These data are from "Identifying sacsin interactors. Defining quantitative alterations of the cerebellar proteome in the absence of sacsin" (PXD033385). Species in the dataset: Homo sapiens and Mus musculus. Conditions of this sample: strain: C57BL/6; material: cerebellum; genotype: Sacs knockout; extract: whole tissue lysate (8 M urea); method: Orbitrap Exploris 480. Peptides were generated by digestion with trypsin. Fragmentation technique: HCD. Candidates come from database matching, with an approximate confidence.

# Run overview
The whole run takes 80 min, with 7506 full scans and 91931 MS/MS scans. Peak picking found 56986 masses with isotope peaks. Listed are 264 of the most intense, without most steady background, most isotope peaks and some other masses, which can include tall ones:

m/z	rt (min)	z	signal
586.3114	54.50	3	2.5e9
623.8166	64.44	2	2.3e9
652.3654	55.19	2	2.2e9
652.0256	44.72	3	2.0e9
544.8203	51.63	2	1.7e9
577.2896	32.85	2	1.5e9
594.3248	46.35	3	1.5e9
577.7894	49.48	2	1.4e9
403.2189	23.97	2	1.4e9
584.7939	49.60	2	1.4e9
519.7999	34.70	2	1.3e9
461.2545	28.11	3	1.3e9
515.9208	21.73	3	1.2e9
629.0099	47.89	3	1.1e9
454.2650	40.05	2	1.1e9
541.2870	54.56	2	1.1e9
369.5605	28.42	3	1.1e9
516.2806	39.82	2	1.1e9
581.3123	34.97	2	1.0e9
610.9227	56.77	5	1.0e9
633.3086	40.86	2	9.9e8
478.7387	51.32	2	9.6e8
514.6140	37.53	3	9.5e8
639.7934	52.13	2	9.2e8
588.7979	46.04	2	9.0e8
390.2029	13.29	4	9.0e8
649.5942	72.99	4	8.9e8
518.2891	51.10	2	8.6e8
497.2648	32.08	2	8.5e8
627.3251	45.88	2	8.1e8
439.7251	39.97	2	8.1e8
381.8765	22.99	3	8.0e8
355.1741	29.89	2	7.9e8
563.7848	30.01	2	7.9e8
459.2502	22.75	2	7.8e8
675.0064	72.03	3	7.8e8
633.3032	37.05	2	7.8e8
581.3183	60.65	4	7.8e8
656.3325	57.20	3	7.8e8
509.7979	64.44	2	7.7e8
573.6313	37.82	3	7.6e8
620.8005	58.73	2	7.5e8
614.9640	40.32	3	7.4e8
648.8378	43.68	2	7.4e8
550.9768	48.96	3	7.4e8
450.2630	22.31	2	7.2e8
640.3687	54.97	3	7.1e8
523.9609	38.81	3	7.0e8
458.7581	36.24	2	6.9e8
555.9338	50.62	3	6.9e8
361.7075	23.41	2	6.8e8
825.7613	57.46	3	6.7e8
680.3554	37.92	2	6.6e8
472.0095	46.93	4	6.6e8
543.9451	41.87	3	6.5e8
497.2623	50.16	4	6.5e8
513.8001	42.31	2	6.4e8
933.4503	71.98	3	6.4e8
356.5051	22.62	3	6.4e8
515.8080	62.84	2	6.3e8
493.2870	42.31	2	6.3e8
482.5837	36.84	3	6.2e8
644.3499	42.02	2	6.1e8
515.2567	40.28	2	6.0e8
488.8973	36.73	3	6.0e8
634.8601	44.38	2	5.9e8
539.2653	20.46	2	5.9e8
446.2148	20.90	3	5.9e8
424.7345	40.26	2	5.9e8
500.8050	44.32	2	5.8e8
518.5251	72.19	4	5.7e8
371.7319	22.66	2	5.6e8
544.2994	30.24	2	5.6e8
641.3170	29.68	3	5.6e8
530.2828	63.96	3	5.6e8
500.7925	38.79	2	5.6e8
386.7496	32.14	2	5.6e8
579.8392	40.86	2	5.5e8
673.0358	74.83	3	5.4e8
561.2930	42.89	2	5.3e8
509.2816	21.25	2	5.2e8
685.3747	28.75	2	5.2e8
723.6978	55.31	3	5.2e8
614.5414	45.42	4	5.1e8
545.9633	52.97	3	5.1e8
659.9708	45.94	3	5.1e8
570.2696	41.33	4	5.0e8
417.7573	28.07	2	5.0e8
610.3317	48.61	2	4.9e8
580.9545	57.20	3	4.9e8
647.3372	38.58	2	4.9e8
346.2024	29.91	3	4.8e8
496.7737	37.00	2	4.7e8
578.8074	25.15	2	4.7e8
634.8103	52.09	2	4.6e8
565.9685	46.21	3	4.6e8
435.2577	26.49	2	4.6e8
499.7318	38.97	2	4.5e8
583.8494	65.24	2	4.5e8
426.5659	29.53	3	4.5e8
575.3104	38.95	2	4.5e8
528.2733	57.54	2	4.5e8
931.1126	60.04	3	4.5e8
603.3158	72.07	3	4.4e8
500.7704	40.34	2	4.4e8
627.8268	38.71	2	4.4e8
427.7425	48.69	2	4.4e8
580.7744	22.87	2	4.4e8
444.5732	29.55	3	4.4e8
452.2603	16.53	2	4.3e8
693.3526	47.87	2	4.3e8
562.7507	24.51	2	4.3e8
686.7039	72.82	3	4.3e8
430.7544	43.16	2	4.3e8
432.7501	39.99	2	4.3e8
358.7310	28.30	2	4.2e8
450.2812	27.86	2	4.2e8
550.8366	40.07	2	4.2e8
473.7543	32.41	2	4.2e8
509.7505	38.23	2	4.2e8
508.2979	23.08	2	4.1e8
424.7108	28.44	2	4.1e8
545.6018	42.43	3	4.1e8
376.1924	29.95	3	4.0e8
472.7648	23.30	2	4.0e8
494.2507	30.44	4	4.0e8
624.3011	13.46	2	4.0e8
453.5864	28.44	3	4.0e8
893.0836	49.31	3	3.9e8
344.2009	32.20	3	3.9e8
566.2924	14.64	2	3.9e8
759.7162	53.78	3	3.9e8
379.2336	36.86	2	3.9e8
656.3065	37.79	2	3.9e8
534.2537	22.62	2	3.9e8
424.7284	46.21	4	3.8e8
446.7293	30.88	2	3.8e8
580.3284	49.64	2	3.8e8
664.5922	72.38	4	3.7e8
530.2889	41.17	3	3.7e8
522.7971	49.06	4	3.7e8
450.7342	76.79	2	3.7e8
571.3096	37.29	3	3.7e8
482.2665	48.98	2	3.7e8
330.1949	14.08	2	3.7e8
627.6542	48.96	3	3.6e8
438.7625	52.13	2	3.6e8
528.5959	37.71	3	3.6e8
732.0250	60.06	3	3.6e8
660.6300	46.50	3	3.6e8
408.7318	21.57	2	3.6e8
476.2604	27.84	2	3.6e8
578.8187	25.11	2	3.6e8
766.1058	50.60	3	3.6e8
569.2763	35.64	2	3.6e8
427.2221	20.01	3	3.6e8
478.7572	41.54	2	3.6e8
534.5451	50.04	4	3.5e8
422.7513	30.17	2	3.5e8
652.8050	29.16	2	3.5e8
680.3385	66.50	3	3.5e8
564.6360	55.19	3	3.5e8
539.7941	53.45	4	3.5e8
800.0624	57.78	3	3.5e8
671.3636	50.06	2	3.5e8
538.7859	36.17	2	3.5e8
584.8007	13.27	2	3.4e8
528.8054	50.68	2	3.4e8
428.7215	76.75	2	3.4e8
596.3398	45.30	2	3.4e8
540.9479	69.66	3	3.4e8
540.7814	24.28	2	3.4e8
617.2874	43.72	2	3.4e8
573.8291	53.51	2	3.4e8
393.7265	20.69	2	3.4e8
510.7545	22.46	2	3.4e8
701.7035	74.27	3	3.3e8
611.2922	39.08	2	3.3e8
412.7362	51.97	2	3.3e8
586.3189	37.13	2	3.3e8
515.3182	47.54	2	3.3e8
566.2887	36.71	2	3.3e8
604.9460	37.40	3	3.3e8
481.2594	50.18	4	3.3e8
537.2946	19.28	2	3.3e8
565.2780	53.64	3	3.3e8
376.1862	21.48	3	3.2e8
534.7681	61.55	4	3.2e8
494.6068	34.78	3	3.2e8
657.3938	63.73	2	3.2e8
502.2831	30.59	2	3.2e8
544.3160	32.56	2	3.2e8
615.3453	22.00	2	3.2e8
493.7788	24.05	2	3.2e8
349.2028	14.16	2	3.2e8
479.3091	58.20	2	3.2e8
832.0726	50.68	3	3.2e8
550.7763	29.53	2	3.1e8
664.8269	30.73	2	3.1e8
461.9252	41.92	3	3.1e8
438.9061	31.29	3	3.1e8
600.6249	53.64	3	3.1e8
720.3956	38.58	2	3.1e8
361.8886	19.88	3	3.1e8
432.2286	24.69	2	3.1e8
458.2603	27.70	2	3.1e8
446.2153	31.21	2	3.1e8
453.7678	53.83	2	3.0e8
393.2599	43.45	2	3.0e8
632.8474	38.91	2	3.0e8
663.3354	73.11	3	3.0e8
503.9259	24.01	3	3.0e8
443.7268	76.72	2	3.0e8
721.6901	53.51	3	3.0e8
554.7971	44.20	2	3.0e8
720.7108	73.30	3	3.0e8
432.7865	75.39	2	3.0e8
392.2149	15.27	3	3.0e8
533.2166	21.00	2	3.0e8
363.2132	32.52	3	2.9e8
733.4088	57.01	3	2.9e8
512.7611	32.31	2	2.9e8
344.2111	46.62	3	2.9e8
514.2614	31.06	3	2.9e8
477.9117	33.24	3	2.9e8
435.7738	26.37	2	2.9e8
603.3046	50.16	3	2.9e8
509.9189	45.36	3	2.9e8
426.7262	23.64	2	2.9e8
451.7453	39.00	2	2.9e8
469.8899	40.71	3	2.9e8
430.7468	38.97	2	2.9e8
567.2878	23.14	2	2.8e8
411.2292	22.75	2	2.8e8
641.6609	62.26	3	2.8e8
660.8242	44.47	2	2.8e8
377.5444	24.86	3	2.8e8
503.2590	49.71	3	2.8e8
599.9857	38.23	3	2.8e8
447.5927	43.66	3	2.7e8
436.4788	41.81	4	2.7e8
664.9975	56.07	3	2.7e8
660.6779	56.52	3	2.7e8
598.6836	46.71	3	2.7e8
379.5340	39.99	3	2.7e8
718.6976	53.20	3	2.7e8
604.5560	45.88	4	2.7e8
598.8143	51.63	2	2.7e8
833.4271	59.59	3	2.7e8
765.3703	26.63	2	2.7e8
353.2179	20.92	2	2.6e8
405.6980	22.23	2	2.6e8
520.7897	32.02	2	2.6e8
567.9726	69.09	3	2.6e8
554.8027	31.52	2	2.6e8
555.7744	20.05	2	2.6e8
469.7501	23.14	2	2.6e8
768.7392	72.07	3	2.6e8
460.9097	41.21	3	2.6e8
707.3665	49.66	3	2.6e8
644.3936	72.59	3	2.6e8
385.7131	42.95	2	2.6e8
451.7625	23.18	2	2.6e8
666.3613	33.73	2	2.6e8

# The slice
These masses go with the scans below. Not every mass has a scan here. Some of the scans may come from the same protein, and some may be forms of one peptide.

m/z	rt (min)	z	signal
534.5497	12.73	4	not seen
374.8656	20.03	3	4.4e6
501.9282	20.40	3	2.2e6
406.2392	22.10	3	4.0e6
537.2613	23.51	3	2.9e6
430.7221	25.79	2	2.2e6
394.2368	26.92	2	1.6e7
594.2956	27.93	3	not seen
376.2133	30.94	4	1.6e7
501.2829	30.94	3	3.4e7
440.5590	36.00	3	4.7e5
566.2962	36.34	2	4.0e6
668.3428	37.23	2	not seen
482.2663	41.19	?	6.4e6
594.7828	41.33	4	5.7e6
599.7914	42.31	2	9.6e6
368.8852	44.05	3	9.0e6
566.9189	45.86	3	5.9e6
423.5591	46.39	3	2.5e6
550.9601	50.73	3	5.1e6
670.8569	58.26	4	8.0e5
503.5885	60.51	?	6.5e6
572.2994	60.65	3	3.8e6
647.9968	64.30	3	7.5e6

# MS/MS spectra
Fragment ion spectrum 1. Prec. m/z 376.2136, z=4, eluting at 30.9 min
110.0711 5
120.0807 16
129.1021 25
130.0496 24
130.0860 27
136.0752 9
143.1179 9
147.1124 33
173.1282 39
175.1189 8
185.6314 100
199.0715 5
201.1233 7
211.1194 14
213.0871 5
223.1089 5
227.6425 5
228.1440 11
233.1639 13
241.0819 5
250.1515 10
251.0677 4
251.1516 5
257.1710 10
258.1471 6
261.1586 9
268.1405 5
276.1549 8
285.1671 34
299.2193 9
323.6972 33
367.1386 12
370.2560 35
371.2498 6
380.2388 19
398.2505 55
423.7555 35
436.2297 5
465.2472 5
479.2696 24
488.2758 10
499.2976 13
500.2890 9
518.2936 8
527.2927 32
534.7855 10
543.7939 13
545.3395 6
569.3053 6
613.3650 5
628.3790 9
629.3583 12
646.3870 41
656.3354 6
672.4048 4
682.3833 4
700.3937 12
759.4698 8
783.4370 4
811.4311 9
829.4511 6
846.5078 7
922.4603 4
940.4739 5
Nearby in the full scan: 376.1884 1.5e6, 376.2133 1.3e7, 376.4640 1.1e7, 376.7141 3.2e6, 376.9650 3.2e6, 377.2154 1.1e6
Fragment annotation:
147.1124	y1
276.1549	y2
545.3395	y4
646.3870	y5
323.6972	y5^2
759.4698	y6
380.2388	y6^2
846.5078	y7
423.7555	y7^2
488.2758	y8^2
228.1440	b2
285.1671	b3
398.2505	b4
527.2927	b5
656.3354	b6
129.1021	y1-18
130.0860	y1-17
258.1471	y2-18
628.3790	y5-18
629.3583	y5-17
479.2696	y8-18^2
543.7939	y9-18^2
211.1194	b2-17
268.1405	b3-17
940.4739	b9-17
257.1710	a3
370.2560	a4
499.2976	a5
173.1282	internal-SI-28
201.1233	internal-SI
Match: ARGLEESITRLEK [near certain, 99%]

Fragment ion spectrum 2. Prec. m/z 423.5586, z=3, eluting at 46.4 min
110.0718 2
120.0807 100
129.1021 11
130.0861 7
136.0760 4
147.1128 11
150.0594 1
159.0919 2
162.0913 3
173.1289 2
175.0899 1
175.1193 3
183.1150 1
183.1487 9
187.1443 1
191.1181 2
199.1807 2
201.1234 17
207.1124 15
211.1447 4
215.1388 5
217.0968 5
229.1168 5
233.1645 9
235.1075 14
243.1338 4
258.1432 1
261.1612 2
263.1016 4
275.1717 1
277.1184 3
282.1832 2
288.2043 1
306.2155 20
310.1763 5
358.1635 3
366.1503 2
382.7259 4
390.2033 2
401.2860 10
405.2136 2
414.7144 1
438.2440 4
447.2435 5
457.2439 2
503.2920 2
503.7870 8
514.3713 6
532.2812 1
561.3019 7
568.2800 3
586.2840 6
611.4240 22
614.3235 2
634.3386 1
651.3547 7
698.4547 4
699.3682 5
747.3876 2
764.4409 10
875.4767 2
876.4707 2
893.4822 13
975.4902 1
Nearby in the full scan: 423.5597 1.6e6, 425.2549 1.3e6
Fragment annotation:
147.1128	y1
651.3547	y6
764.4409	y7
382.7259	y7^2
893.4822	y8
447.2435	y8^2
503.7870	y9^2
561.3019	y10^2
263.1016	b2
975.4902	b9
129.1021	y1-18
130.0861	y1-17
634.3386	y6-17
875.4767	y8-18
438.2440	y8-18^2
235.1075	a2
201.1234	internal-DI-28
215.1388	internal-IE-28
229.1168	internal-DI
243.1338	internal-IE
358.1635	internal-DIE
120.0807	F immonium
Match: FDIEIGRGSFK [toss-up, 50%] / FDIELGRGSFK [toss-up, 50%]

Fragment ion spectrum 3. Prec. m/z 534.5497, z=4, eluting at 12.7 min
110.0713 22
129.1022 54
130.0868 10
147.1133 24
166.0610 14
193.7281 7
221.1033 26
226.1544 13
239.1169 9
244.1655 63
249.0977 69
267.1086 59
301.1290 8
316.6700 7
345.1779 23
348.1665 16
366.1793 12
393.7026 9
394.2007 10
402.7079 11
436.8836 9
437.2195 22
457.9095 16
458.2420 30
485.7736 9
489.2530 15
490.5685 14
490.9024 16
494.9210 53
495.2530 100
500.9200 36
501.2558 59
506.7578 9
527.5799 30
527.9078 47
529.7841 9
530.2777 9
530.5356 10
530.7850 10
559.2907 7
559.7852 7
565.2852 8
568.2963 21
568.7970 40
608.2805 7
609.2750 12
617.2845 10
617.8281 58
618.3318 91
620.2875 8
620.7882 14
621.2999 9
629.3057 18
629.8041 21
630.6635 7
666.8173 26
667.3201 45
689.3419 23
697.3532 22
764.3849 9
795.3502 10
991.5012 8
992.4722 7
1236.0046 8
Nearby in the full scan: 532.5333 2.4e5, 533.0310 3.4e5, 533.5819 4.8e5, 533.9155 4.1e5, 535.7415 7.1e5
Fragment annotation: none made
Match: unknown

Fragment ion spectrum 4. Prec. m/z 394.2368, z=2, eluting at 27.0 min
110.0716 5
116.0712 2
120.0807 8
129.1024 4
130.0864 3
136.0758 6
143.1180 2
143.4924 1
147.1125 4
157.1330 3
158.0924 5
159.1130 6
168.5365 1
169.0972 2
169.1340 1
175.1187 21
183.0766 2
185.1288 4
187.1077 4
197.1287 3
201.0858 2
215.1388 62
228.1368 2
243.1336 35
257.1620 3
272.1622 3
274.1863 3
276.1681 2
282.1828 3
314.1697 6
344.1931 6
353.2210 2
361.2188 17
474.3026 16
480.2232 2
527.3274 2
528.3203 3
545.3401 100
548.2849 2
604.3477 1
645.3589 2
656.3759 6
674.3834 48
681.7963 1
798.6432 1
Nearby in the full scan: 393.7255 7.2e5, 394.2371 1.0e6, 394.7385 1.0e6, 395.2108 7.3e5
Fragment annotation:
175.1187	y1
274.1863	y2
361.2188	y3
474.3026	y4
545.3401	y5
674.3834	y6
243.1336	b2
314.1697	b3
158.0924	y1-17
257.1620	y2-17
344.1931	y3-17
527.3274	y5-18
656.3759	y6-18
215.1388	a2
157.1330	internal-AL-28
159.1130	internal-SV-28
169.0972	internal-SV-18
183.0766	internal-EA-18
185.1288	internal-AL
187.1077	internal-SV
201.0858	internal-EA
272.1622	internal-ALS
Match: LEALSVR [near certain, 99%]

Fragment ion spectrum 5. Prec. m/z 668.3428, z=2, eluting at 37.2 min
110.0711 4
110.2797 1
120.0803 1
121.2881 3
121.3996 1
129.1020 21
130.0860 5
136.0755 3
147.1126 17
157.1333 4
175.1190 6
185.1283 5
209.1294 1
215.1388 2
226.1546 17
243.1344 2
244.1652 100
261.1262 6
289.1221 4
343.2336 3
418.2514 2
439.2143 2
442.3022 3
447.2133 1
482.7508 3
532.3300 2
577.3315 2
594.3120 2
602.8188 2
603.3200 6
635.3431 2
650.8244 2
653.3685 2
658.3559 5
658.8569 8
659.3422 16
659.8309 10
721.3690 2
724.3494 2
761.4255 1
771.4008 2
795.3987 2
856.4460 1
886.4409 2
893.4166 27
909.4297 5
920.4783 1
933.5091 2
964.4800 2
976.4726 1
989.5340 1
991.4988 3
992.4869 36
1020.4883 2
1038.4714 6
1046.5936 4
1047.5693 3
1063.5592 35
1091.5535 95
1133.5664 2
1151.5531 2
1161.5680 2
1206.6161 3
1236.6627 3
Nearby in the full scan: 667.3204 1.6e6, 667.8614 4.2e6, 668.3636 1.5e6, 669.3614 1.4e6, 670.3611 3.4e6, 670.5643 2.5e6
Fragment annotation:
147.1126	y1
439.2143	y3
724.3494	y6
909.4297	y8
1038.4714	y9
1151.5531	y10
185.1283	b2
129.1020	y1-18
130.0860	y1-17
157.1333	a2
659.3422	precursor-18^2
659.8309	precursor-17^2
136.0755	Y immonium
Match: ALIENADAVYEK [near certain, 99%]

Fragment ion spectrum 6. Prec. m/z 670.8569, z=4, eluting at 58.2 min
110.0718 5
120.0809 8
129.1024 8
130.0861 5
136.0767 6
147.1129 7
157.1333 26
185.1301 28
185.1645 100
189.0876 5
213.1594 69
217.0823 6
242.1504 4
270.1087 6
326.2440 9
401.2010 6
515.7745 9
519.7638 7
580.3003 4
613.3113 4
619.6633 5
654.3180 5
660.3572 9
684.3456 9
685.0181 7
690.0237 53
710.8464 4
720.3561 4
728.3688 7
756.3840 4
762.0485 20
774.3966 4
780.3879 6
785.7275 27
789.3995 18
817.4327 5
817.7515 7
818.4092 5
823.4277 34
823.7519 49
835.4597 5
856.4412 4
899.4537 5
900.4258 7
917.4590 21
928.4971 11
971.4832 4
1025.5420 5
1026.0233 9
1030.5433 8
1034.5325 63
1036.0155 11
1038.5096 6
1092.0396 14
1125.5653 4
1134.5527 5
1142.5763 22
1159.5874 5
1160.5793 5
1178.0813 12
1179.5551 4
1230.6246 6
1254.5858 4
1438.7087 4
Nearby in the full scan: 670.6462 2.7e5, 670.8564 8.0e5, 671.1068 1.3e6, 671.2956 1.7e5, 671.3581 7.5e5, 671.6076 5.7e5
Fragment annotation:
147.1129	y1
660.3572	y5
789.3995	y6
917.4590	y7
1030.5433	y8
515.7745	y8^2
1159.5874	y9
580.3003	y9^2
1230.6246	y10
835.4597	y14^2
928.4971	y16^2
1034.5325	y18^2
690.0237	y18^3
1092.0396	y19^2
728.3688	y19^3
1142.5763	y20^2
762.0485	y20^3
1178.0813	y21^2
785.7275	y21^3
823.4277	y22^3
856.4412	y23^3
213.1594	b2
326.2440	b3
129.1024	y1-18
130.0861	y1-17
899.4537	y7-18
900.4258	y7-17
1026.0233	y18-17^2
817.4327	b16-17^2
185.1645	a2
157.1333	internal-LA-28
185.1301	internal-LA
189.0876	internal-TD-28
217.0823	internal-TD
242.1504	internal-LQ
401.2010	internal-LATD
Match: IVLATDPDADRLAVAELQENGRWK [near certain, 99%]

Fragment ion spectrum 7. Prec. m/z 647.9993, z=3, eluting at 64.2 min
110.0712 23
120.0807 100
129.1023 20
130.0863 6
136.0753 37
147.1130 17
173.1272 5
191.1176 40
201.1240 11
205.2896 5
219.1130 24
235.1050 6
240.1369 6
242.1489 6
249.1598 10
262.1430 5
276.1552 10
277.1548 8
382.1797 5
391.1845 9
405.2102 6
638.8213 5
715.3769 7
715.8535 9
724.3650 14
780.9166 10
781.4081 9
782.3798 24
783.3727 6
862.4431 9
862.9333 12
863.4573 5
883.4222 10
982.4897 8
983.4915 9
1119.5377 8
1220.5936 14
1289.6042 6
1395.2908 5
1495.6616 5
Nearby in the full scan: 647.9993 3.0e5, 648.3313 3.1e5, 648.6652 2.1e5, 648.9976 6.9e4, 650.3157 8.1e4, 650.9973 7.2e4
Fragment annotation:
147.1130	y1
276.1552	y2
391.1845	y3
782.3798	y6
883.4222	y7
982.4897	y8
1119.5377	y9
1220.5936	y10
724.3650	y12^2
780.9166	y13^2
862.4431	y14^2
219.1130	b2
382.1797	b3
129.1023	y1-18
130.0863	y1-17
715.8535	y12-17^2
191.1176	a2
173.1272	internal-VT-28
201.1240	internal-VT
242.1489	internal-IQ
249.1598	internal-YI-28
277.1548	internal-YI
110.0712	H immonium
120.0807	F immonium
136.0753	Y immonium
983.4915	y8 iso1
Match: FAYIQVTHVTPFFDEK [very likely, 90%]

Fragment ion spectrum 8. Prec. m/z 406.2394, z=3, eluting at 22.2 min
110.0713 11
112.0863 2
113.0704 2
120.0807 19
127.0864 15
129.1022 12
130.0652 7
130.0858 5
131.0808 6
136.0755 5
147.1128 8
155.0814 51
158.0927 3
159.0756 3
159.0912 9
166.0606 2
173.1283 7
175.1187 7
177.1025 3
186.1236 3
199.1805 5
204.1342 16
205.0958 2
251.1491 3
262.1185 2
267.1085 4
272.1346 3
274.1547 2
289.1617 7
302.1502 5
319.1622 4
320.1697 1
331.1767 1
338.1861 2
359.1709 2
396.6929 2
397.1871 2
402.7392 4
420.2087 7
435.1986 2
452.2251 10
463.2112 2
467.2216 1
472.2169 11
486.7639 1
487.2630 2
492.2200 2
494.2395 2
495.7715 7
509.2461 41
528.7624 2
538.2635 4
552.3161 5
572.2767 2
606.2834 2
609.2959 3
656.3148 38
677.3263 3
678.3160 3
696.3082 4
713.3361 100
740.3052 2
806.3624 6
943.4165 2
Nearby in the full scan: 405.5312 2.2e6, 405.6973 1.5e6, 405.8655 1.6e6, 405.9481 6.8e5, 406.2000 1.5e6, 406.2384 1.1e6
Fragment annotation:
147.1128	y1
402.7392	y6^2
495.7715	y8^2
552.3161	y9^2
129.1022	y1-18
130.0858	y1-17
486.7639	y8-18^2
487.2630	y8-17^2
199.1805	a2
112.0863	R-17 immonium
120.0807	F immonium
Match: LLADFRKPEK [very likely, 90%]

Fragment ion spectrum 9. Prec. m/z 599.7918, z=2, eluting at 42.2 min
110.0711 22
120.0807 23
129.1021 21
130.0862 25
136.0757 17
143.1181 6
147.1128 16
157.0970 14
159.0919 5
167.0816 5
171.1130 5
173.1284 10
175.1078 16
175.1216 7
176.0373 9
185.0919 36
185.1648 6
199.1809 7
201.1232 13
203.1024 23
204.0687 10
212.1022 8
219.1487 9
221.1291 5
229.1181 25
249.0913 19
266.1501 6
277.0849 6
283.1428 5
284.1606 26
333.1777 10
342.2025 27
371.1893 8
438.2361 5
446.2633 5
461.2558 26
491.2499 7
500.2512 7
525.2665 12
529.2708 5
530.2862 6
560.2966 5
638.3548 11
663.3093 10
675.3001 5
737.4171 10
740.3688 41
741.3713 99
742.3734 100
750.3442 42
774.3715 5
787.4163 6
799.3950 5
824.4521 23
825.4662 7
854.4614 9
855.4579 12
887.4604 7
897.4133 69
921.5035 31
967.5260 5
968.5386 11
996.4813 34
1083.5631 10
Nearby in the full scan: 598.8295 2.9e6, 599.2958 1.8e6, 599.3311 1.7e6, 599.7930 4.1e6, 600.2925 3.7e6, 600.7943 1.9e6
Fragment annotation:
147.1128	y1
333.1777	y3
446.2633	y4
663.3093	y6
750.3442	y7
897.4133	y8
996.4813	y9
203.1024	b2
129.1021	y1-18
130.0862	y1-17
185.0919	b2-18
284.1606	b3-18
175.1078	a2
120.0807	F immonium
Match: TTVFSCNLGEK [near certain, 99%]

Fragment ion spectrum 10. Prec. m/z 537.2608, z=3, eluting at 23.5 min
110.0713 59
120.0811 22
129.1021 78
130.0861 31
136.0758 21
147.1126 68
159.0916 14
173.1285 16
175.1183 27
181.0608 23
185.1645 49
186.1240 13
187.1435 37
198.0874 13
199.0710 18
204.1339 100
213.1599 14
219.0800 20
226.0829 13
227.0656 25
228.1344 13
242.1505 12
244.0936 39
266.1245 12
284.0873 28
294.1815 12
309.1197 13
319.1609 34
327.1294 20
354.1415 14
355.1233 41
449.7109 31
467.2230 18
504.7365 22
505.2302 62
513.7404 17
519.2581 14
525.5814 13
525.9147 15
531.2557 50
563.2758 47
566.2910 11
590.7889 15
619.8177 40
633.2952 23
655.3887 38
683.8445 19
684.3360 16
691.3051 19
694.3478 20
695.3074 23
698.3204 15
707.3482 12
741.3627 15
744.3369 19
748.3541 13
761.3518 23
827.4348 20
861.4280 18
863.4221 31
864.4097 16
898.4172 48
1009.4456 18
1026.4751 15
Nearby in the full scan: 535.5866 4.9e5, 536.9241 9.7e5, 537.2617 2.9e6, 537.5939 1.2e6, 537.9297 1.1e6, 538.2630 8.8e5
Fragment annotation:
147.1126	y1
204.1339	y2
319.1609	y3
633.2952	y5
761.3518	y6
898.4172	y7
449.7109	y7^2
1026.4751	y8
513.7404	y8^2
563.2758	y9^2
619.8177	y10^2
683.8445	y12^2
741.3627	y13^2
244.0936	b2
129.1021	y1-18
130.0861	y1-17
186.1240	y2-18
744.3369	y6-17
1009.4456	y8-17
504.7365	y8-18^2
505.2302	y8-17^2
226.0829	b2-18
227.0656	b2-17
284.0873	b3-17
354.1415	b4-18
355.1233	b4-17
467.2230	b5-18
566.2910	b6-18
694.3478	b7-18
695.3074	b12-17^2
531.2557	precursor-18^3
185.1645	internal-LV-28
213.1599	internal-LV
228.1344	internal-VQ
242.1505	internal-GAL
266.1245	internal-QH
110.0713	H immonium
159.0916	W immonium
Match: QDGALVQHQQWDGK [near certain, 99%]

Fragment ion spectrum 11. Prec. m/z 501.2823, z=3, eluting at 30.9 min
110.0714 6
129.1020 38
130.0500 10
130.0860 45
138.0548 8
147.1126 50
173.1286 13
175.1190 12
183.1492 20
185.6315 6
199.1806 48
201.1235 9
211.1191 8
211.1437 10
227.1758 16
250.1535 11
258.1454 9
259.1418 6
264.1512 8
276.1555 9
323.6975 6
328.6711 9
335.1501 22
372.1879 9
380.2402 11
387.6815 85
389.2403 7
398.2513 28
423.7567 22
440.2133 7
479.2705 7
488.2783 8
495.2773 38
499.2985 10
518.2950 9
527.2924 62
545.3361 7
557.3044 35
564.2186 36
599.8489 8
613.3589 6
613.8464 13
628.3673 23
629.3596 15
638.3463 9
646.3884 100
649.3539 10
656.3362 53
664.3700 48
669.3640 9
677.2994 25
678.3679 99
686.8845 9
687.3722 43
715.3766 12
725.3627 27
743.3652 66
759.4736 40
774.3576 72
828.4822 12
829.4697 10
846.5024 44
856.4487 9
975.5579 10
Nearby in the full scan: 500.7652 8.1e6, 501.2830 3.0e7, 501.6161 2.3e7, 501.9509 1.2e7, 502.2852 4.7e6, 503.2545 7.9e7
The same neutral mass as scan 1, at another charge and at about the same time. Recurring here: that scan's y4, y5, y5^2, y6, y6^2, y7, y7^2 and y8^2.
Fragment annotation:
147.1126	y1
276.1555	y2
389.2403	y3
545.3361	y4
646.3884	y5
323.6975	y5^2
759.4736	y6
380.2402	y6^2
846.5024	y7
423.7567	y7^2
488.2783	y8^2
398.2513	b4
527.2924	b5
264.1512	b5^2
656.3362	b6
328.6711	b6^2
743.3652	b7
372.1879	b7^2
856.4487	b8
557.3044	b10^2
613.8464	b11^2
678.3679	b12^2
129.1020	y1-18
130.0860	y1-17
258.1454	y2-18
629.3596	y5-17
829.4697	y7-17
479.2705	y8-18^2
211.1191	b2-17
725.3627	b7-18
669.3640	b12-18^2
499.2985	a5
715.3766	a7
495.2773	precursor-18^3
173.1286	internal-SI-28
201.1235	internal-SI
Match: ARGLEESITRLEK [near certain, 99%]

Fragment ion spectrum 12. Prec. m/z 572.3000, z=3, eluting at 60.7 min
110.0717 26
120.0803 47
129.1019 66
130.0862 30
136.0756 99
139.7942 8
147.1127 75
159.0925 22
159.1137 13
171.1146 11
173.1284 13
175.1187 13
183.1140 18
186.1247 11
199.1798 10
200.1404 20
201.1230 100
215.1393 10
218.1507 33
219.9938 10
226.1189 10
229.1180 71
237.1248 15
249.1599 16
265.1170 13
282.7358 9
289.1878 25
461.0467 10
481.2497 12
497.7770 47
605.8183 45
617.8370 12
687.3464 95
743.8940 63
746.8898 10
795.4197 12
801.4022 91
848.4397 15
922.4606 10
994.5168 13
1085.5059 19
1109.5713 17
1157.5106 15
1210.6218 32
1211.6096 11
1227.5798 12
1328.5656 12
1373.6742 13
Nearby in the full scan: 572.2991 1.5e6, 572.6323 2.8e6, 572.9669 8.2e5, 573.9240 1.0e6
Fragment annotation:
147.1127	y1
218.1507	y2
289.1878	y3
497.7770	y9^2
1109.5713	y10
1210.6218	y11
605.8183	y11^2
1373.6742	y12
687.3464	y12^2
743.8940	y13^2
801.4022	y14^2
229.1180	b2
129.1019	y1-18
130.0862	y1-17
200.1404	y2-18
201.1230	a2
215.1393	internal-TI
237.1248	internal-YT-28
265.1170	internal-YT
120.0803	F immonium
136.0756	Y immonium
Match: IDIYTDMGRFTIAAK [near certain, 99%]

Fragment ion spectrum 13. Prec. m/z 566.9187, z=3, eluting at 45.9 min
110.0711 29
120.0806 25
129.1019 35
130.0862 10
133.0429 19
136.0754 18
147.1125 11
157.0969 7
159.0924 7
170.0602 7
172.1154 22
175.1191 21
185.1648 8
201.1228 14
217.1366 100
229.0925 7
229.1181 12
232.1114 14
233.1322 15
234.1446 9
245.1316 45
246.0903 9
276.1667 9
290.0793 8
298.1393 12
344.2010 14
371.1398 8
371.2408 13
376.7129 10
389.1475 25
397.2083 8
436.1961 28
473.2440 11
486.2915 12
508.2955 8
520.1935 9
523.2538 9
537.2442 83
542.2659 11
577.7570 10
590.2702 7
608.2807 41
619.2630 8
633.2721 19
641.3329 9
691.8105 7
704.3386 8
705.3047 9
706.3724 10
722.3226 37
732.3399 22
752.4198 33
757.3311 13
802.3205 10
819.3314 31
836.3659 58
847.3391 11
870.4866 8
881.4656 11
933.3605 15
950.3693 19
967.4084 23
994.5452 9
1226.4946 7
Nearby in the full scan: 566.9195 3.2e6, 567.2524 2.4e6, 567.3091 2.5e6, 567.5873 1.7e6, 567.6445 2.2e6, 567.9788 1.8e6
Fragment annotation:
175.1191	y1
276.1667	y2
436.1961	y3
537.2442	y4
608.2807	y5
722.3226	y6
836.3659	y7
967.4084	y8
1226.4946	y10
245.1316	b2
344.2010	b3
473.2440	b4
633.2721	b5
732.3399	b6
590.2702	y5-18
217.1366	a2
201.1228	internal-VE-28
229.0925	internal-NN
229.1181	internal-VE
246.0903	internal-MN
290.0793	internal-EC[Carbamidomethyl]
371.1398	internal-VEC[Carbamidomethyl]-18
389.1475	internal-VEC[Carbamidomethyl]
133.0429	C(cam) immonium
Match: MIVEC[Carbamidomethyl]VMNNATC[Carbamidomethyl]TR [near certain, 99%]
Looks chimeric with: KTYAEILEPFHPVR (3+), giving y3 371.2408, y4 508.2955, b6 706.3724, y6 752.4198, y7 881.4656, y8 994.5452

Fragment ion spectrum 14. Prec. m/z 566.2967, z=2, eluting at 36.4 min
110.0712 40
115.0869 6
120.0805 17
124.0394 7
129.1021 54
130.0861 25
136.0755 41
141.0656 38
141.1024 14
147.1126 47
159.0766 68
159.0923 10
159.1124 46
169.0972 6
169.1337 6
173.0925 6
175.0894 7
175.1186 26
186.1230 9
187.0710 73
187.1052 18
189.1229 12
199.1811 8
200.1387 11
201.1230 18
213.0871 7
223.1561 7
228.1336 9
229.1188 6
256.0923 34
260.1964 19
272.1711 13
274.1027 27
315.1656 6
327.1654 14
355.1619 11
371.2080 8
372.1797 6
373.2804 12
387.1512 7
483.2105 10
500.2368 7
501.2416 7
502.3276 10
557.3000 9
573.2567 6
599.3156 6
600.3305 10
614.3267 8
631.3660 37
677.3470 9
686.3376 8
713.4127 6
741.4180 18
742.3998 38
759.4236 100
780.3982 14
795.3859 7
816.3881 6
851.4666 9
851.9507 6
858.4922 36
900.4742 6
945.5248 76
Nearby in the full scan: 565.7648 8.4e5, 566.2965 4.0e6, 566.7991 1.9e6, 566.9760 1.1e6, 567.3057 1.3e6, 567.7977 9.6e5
Fragment annotation:
147.1126	y1
260.1964	y2
373.2804	y3
502.3276	y4
631.3660	y5
759.4236	y6
858.4922	y7
945.5248	y8
187.0710	b2
274.1027	b3
129.1021	y1-18
130.0861	y1-17
741.4180	y6-18
742.3998	y6-17
371.2080	y6-18^2
256.0923	b3-18
355.1619	b4-18
159.0766	a2
200.1387	internal-VQ-28
228.1336	internal-VQ
315.1656	internal-SVQ
387.1512	internal-QEE
500.2368	internal-QEEL
Match: GESVQEELLK [near certain, 99%]

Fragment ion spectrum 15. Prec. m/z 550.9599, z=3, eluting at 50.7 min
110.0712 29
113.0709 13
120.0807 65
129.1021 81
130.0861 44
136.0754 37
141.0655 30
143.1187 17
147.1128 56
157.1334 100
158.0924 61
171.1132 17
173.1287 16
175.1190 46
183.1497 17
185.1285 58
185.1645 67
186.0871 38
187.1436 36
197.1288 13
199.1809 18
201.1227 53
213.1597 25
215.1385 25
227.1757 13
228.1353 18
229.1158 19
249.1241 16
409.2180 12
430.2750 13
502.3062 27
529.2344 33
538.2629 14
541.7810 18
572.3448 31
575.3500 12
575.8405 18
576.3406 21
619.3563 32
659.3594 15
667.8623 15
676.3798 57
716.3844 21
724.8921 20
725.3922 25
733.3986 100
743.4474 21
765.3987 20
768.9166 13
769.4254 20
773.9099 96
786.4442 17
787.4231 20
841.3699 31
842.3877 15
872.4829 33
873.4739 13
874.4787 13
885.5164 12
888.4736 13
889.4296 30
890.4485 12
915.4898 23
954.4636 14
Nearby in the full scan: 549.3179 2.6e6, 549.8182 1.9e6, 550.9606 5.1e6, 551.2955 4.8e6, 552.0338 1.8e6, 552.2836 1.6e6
Fragment annotation:
175.1190	y1
502.3062	y8^2
575.8405	y9^2
619.3563	y10^2
733.3986	y12^2
768.9166	y13^2
186.0871	b2
659.3594	y5-17
667.8623	y11-17^2
724.8921	y12-17^2
158.0924	a2
120.0807	F immonium
576.3406	y9^2 iso1
725.3922	y12-17^2 iso1
769.4254	y13^2 iso1
Match: NANNSFTIITPFRR [near certain, 99%]

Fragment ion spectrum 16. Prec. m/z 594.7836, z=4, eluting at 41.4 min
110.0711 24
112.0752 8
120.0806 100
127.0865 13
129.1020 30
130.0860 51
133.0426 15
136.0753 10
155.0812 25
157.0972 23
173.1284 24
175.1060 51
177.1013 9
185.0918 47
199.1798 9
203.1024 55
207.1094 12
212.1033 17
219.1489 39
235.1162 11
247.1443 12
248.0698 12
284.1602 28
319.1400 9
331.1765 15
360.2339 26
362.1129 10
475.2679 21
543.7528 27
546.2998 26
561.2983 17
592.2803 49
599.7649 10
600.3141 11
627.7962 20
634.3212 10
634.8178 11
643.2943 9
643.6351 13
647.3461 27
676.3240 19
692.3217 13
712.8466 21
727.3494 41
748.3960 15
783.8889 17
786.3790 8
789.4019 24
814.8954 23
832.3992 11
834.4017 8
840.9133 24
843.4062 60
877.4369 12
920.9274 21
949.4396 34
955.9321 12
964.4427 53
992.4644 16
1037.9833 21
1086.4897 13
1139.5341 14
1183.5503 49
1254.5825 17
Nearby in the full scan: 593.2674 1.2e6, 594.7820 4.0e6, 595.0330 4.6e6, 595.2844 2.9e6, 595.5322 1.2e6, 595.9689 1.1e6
Fragment annotation:
360.2339	y3
546.2998	y5
647.3461	y6
748.3960	y7
877.4369	y8
992.4644	y9
1139.5341	y10
634.3212	y11^2
727.3494	y13^2
783.8889	y14^2
840.9133	y15^2
920.9274	y16^2
964.4427	y17^2
643.2943	y17^3
1037.9833	y18^2
692.3217	y18^3
203.1024	b2
129.1020	y1-18
130.0860	y1-17
832.3992	y15-17^2
955.9321	y17-17^2
185.0918	b2-18
284.1602	b3-18
175.1060	a2
219.1489	internal-VF-28
247.1443	internal-VF
248.0698	internal-SC[Carbamidomethyl]
362.1129	internal-SC[Carbamidomethyl]N
120.0806	F immonium
133.0426	C(cam) immonium
634.8178	y11^2 iso1
Match: TTVFSC[Carbamidomethyl]NLGEKFDETTADGRK [near certain, 99%]

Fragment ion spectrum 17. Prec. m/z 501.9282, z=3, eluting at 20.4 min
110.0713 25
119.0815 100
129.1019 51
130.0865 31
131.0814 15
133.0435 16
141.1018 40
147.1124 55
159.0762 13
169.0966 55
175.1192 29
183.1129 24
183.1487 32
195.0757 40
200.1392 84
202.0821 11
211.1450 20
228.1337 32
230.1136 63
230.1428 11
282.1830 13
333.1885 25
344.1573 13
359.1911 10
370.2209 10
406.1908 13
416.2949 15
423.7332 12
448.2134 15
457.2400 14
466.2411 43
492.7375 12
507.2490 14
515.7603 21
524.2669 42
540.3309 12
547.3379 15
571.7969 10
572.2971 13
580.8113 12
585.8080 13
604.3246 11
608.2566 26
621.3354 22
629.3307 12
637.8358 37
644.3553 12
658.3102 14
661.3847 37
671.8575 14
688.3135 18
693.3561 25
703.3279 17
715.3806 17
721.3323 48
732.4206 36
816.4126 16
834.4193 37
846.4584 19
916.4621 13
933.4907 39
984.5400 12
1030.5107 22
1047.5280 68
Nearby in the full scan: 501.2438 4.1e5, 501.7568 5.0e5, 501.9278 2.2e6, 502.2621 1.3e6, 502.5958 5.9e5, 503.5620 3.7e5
Fragment annotation:
147.1124	y1
416.2949	y3
547.3379	y4
661.3847	y5
732.4206	y6
846.4584	y7
423.7332	y7^2
933.4907	y8
1047.5280	y9
524.2669	y9^2
580.8113	y10^2
637.8358	y11^2
230.1136	b2
344.1573	b3
457.2400	b4
658.3102	b6
129.1019	y1-18
130.0865	y1-17
200.1392	y3-17^2
644.3553	y5-17
715.3806	y6-17
916.4621	y8-17
1030.5107	y9-17
515.7603	y9-17^2
572.2971	y10-17^2
629.3307	y11-17^2
693.3561	y12-17^2
202.0821	internal-NS
228.1337	internal-NI
Match: TQNINSNANMLRK [near certain, 99%]

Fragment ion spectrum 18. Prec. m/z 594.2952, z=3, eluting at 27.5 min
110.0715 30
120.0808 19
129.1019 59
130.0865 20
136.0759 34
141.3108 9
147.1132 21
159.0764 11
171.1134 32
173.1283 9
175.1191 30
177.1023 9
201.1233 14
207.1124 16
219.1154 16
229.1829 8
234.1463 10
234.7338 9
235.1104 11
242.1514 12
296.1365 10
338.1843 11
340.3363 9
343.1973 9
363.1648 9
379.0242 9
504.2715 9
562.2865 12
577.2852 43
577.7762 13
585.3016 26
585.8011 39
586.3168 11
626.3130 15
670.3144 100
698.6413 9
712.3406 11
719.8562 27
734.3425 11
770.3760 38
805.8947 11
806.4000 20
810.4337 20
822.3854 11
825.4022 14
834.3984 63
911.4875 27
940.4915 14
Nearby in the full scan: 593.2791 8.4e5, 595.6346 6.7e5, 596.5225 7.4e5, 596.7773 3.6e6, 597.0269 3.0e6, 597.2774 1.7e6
Fragment annotation:
175.1191	y1
338.1843	y2
577.2852	y10^2
670.3144	y12^2
719.8562	y13^2
770.3760	y14^2
805.8947	y15^2
834.3984	y16^2
171.1134	b2
242.1514	b3
343.1973	b4
825.4022	y16-18^2
173.1283	internal-TV-28
201.1233	internal-TV
136.0759	Y immonium
806.4000	y15^2 iso1
Match: LGATVADSGVGRTEEYR [very likely, 90%]

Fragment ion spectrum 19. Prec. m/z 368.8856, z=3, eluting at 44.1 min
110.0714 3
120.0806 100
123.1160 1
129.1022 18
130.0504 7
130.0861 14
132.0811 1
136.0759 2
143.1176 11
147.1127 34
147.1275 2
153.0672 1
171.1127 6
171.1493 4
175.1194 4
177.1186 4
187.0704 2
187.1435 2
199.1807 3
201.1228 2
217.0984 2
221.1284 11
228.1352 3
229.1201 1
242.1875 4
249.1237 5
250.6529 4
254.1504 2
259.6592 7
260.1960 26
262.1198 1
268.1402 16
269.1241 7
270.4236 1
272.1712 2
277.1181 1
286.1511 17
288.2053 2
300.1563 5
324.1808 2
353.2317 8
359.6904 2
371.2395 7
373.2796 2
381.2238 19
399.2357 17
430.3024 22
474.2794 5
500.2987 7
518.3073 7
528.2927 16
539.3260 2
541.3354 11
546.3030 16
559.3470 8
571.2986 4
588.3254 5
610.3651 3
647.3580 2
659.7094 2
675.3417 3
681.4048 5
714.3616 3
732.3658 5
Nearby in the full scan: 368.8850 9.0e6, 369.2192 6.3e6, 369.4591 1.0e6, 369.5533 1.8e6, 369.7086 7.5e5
Fragment annotation:
147.1127	y1
260.1960	y2
373.2796	y3
187.1435	y3^2
430.3024	y4
559.3470	y5
286.1511	b2
399.2357	b3
546.3030	b4
675.3417	b5
732.3658	b6
129.1022	y1-18
130.0861	y1-17
242.1875	y2-18
541.3354	y5-18
268.1402	b2-18
269.1241	b2-17
381.2238	b3-18
528.2927	b4-18
714.3616	b6-18
371.2395	a3
518.3073	a4
143.1176	internal-GI-28
171.1127	internal-GI
187.0704	internal-EG
249.1237	internal-FE-28
277.1181	internal-FE
300.1563	internal-EGI
120.0806	F immonium
Match: ERLFEGIIK [near certain, 99%]

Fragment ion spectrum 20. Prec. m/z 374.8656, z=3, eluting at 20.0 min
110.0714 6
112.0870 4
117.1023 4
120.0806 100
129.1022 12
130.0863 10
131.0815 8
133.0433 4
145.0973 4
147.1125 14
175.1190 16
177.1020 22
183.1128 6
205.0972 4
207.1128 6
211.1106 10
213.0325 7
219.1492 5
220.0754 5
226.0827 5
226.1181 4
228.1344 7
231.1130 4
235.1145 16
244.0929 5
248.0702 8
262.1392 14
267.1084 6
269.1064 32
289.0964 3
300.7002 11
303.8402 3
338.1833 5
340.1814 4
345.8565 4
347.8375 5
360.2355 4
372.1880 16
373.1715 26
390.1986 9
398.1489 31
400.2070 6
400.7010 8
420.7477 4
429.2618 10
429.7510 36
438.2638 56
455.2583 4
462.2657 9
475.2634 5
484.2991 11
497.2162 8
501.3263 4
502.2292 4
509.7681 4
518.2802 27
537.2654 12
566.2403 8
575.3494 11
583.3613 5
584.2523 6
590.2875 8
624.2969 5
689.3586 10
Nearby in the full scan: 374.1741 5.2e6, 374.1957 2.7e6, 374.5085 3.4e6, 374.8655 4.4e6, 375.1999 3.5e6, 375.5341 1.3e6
Fragment annotation:
175.1190	y1
501.3263	y4
300.7002	y5^2
438.2638	y7^2
518.2802	y8^2
345.8565	y8^3
248.0702	b2
484.2991	y4-17
429.7510	y7-17^2
509.7681	y8-17^2
220.0754	a2
112.0870	R-17 immonium
120.0806	F immonium
133.0433	C(cam) immonium
Match: SC[Carbamidomethyl]QFVAVRR [near certain, 99%]

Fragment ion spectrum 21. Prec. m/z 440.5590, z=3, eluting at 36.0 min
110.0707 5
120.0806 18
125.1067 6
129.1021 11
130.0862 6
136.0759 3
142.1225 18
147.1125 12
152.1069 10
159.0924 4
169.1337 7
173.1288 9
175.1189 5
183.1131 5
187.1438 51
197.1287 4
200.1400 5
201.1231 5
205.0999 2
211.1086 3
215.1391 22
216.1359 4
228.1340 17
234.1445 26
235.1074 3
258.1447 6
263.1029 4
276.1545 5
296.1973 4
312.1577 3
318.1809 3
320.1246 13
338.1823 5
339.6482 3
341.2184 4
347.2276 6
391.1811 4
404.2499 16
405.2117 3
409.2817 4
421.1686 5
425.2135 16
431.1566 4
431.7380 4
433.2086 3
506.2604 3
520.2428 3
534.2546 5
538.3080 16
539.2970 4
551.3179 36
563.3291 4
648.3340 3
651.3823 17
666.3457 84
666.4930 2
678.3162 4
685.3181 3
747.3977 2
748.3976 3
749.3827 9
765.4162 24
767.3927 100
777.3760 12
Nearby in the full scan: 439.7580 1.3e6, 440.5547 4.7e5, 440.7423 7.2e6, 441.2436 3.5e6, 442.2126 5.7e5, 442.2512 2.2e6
Compared with scan 7, the neutral mass is about 622.32 Da lighter. Shared peaks include scan 7's y1, y2 and y3.
Fragment annotation:
147.1125	y1
276.1545	y2
391.1811	y3
685.3181	y5
201.1231	b2
338.1823	b3
318.1809	b6^2
129.1021	y1-18
130.0862	y1-17
258.1447	y2-18
520.2428	y4-18
433.2086	y7-18^2
183.1131	b2-18
173.1288	a2
110.0707	H immonium
120.0806	F immonium
Match: VTHVTPFFDEK [very likely, 95%]

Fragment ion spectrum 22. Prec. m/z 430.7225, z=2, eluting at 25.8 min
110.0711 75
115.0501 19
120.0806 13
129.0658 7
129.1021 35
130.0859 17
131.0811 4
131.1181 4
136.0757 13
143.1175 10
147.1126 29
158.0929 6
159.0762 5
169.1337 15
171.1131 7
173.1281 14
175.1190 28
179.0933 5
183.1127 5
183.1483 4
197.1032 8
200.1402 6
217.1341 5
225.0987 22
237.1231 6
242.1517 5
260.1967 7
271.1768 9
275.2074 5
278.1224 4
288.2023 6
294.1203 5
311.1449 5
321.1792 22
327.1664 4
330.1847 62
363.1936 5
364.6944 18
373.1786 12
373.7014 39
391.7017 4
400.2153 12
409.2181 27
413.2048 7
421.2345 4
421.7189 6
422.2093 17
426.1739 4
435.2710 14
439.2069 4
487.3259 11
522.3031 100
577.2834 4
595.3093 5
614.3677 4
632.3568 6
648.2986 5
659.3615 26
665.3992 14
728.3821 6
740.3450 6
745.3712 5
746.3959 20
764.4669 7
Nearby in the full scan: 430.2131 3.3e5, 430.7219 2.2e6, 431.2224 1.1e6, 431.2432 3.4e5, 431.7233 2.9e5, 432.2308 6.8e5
Fragment annotation:
175.1190	y1
288.2023	y2
435.2710	y3
522.3031	y4
659.3615	y5
330.1847	y5^2
746.3959	y6
373.7014	y6^2
115.0501	b1
426.1739	b4
158.0929	y1-17
271.1768	y2-17
321.1792	y5-18^2
728.3821	y6-18
364.6944	y6-18^2
278.1224	b5-18^2
311.1449	a3
421.7189	precursor-18^2
422.2093	precursor-17^2
197.1032	internal-SH-28
225.0987	internal-SH
110.0711	H immonium
120.0806	F immonium
Match: [Carbamyl]-ASHSFLR [very likely, 90%]

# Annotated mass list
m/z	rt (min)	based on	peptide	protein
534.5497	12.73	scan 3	no label	-
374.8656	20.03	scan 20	SC[Carbamidomethyl]QFVAVRR	Eprs1
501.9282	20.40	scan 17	TQNINSNANMLRK	Ckap5
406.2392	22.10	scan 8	LLADFRKPEK	Dock9
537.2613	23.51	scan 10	QDGALVQHQQWDGK	Fabp5
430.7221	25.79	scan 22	[Carbamyl]-ASHSFLR	Napb
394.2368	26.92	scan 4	LEALSVR	Ranbp1
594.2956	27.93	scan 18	LGATVADSGVGRTEEYR	Wnk1
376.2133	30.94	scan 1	ARGLEESITRLEK	Palm
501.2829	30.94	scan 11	ARGLEESITRLEK	Palm
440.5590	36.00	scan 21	VTHVTPFFDEK	Dock9
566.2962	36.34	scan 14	GESVQEELLK	Ckap5
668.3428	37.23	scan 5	ALIENADAVYEK	Plcl2
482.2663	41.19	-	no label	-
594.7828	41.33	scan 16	TTVFSC[Carbamidomethyl]NLGEKFDETTADGRK	Fabp5
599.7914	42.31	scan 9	TTVFSCNLGEK	Fabp5
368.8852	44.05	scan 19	ERLFEGIIK	Cask
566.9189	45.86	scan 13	MIVEC[Carbamidomethyl]VMNNATC[Carbamidomethyl]TR	Fabp5
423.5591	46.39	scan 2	FDIEIGRGSFK (I or L uncertain)	Wnk1 (or a close relative)
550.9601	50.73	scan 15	NANNSFTIITPFRR	Dgkh
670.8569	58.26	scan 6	IVLATDPDADRLAVAELQENGRWK	Pgm2l1
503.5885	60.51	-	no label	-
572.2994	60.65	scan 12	IDIYTDMGRFTIAAK	Napb
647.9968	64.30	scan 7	FAYIQVTHVTPFFDEK	Dock9

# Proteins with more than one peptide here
- Scans 2 and 18: 2 peptides of Serine/threonine-protein kinase WNK1 (Wnk1, P83741). These scans cover residues 37-53 and 223-233 of its 2377 residues. 1 of the peptides could also come from a close relative.
- Scans 7, 8 and 21: 3 peptides of Dedicator of cytokinesis protein 9 (Dock9, Q8BIK4). These scans cover residues 574-583 and 1849-1864 of its 2055 residues.
- Scans 9, 10, 13 and 16: 4 peptides of Fatty acid-binding protein 5 (Fabp5, Q05816). These scans cover residues 62-82, 90-103 and 116-129 of its 135 residues.
- Scans 12 and 22: 2 peptides of Beta-soluble NSF attachment protein (Napb, P28663). These scans cover residues 23-29 and 108-122 of its 298 residues.
- Scans 14 and 17: 2 peptides of Cytoskeleton-associated protein 5 (Ckap5, A2AGT5). These scans cover residues 122-131 and 1442-1454 of its 2032 residues.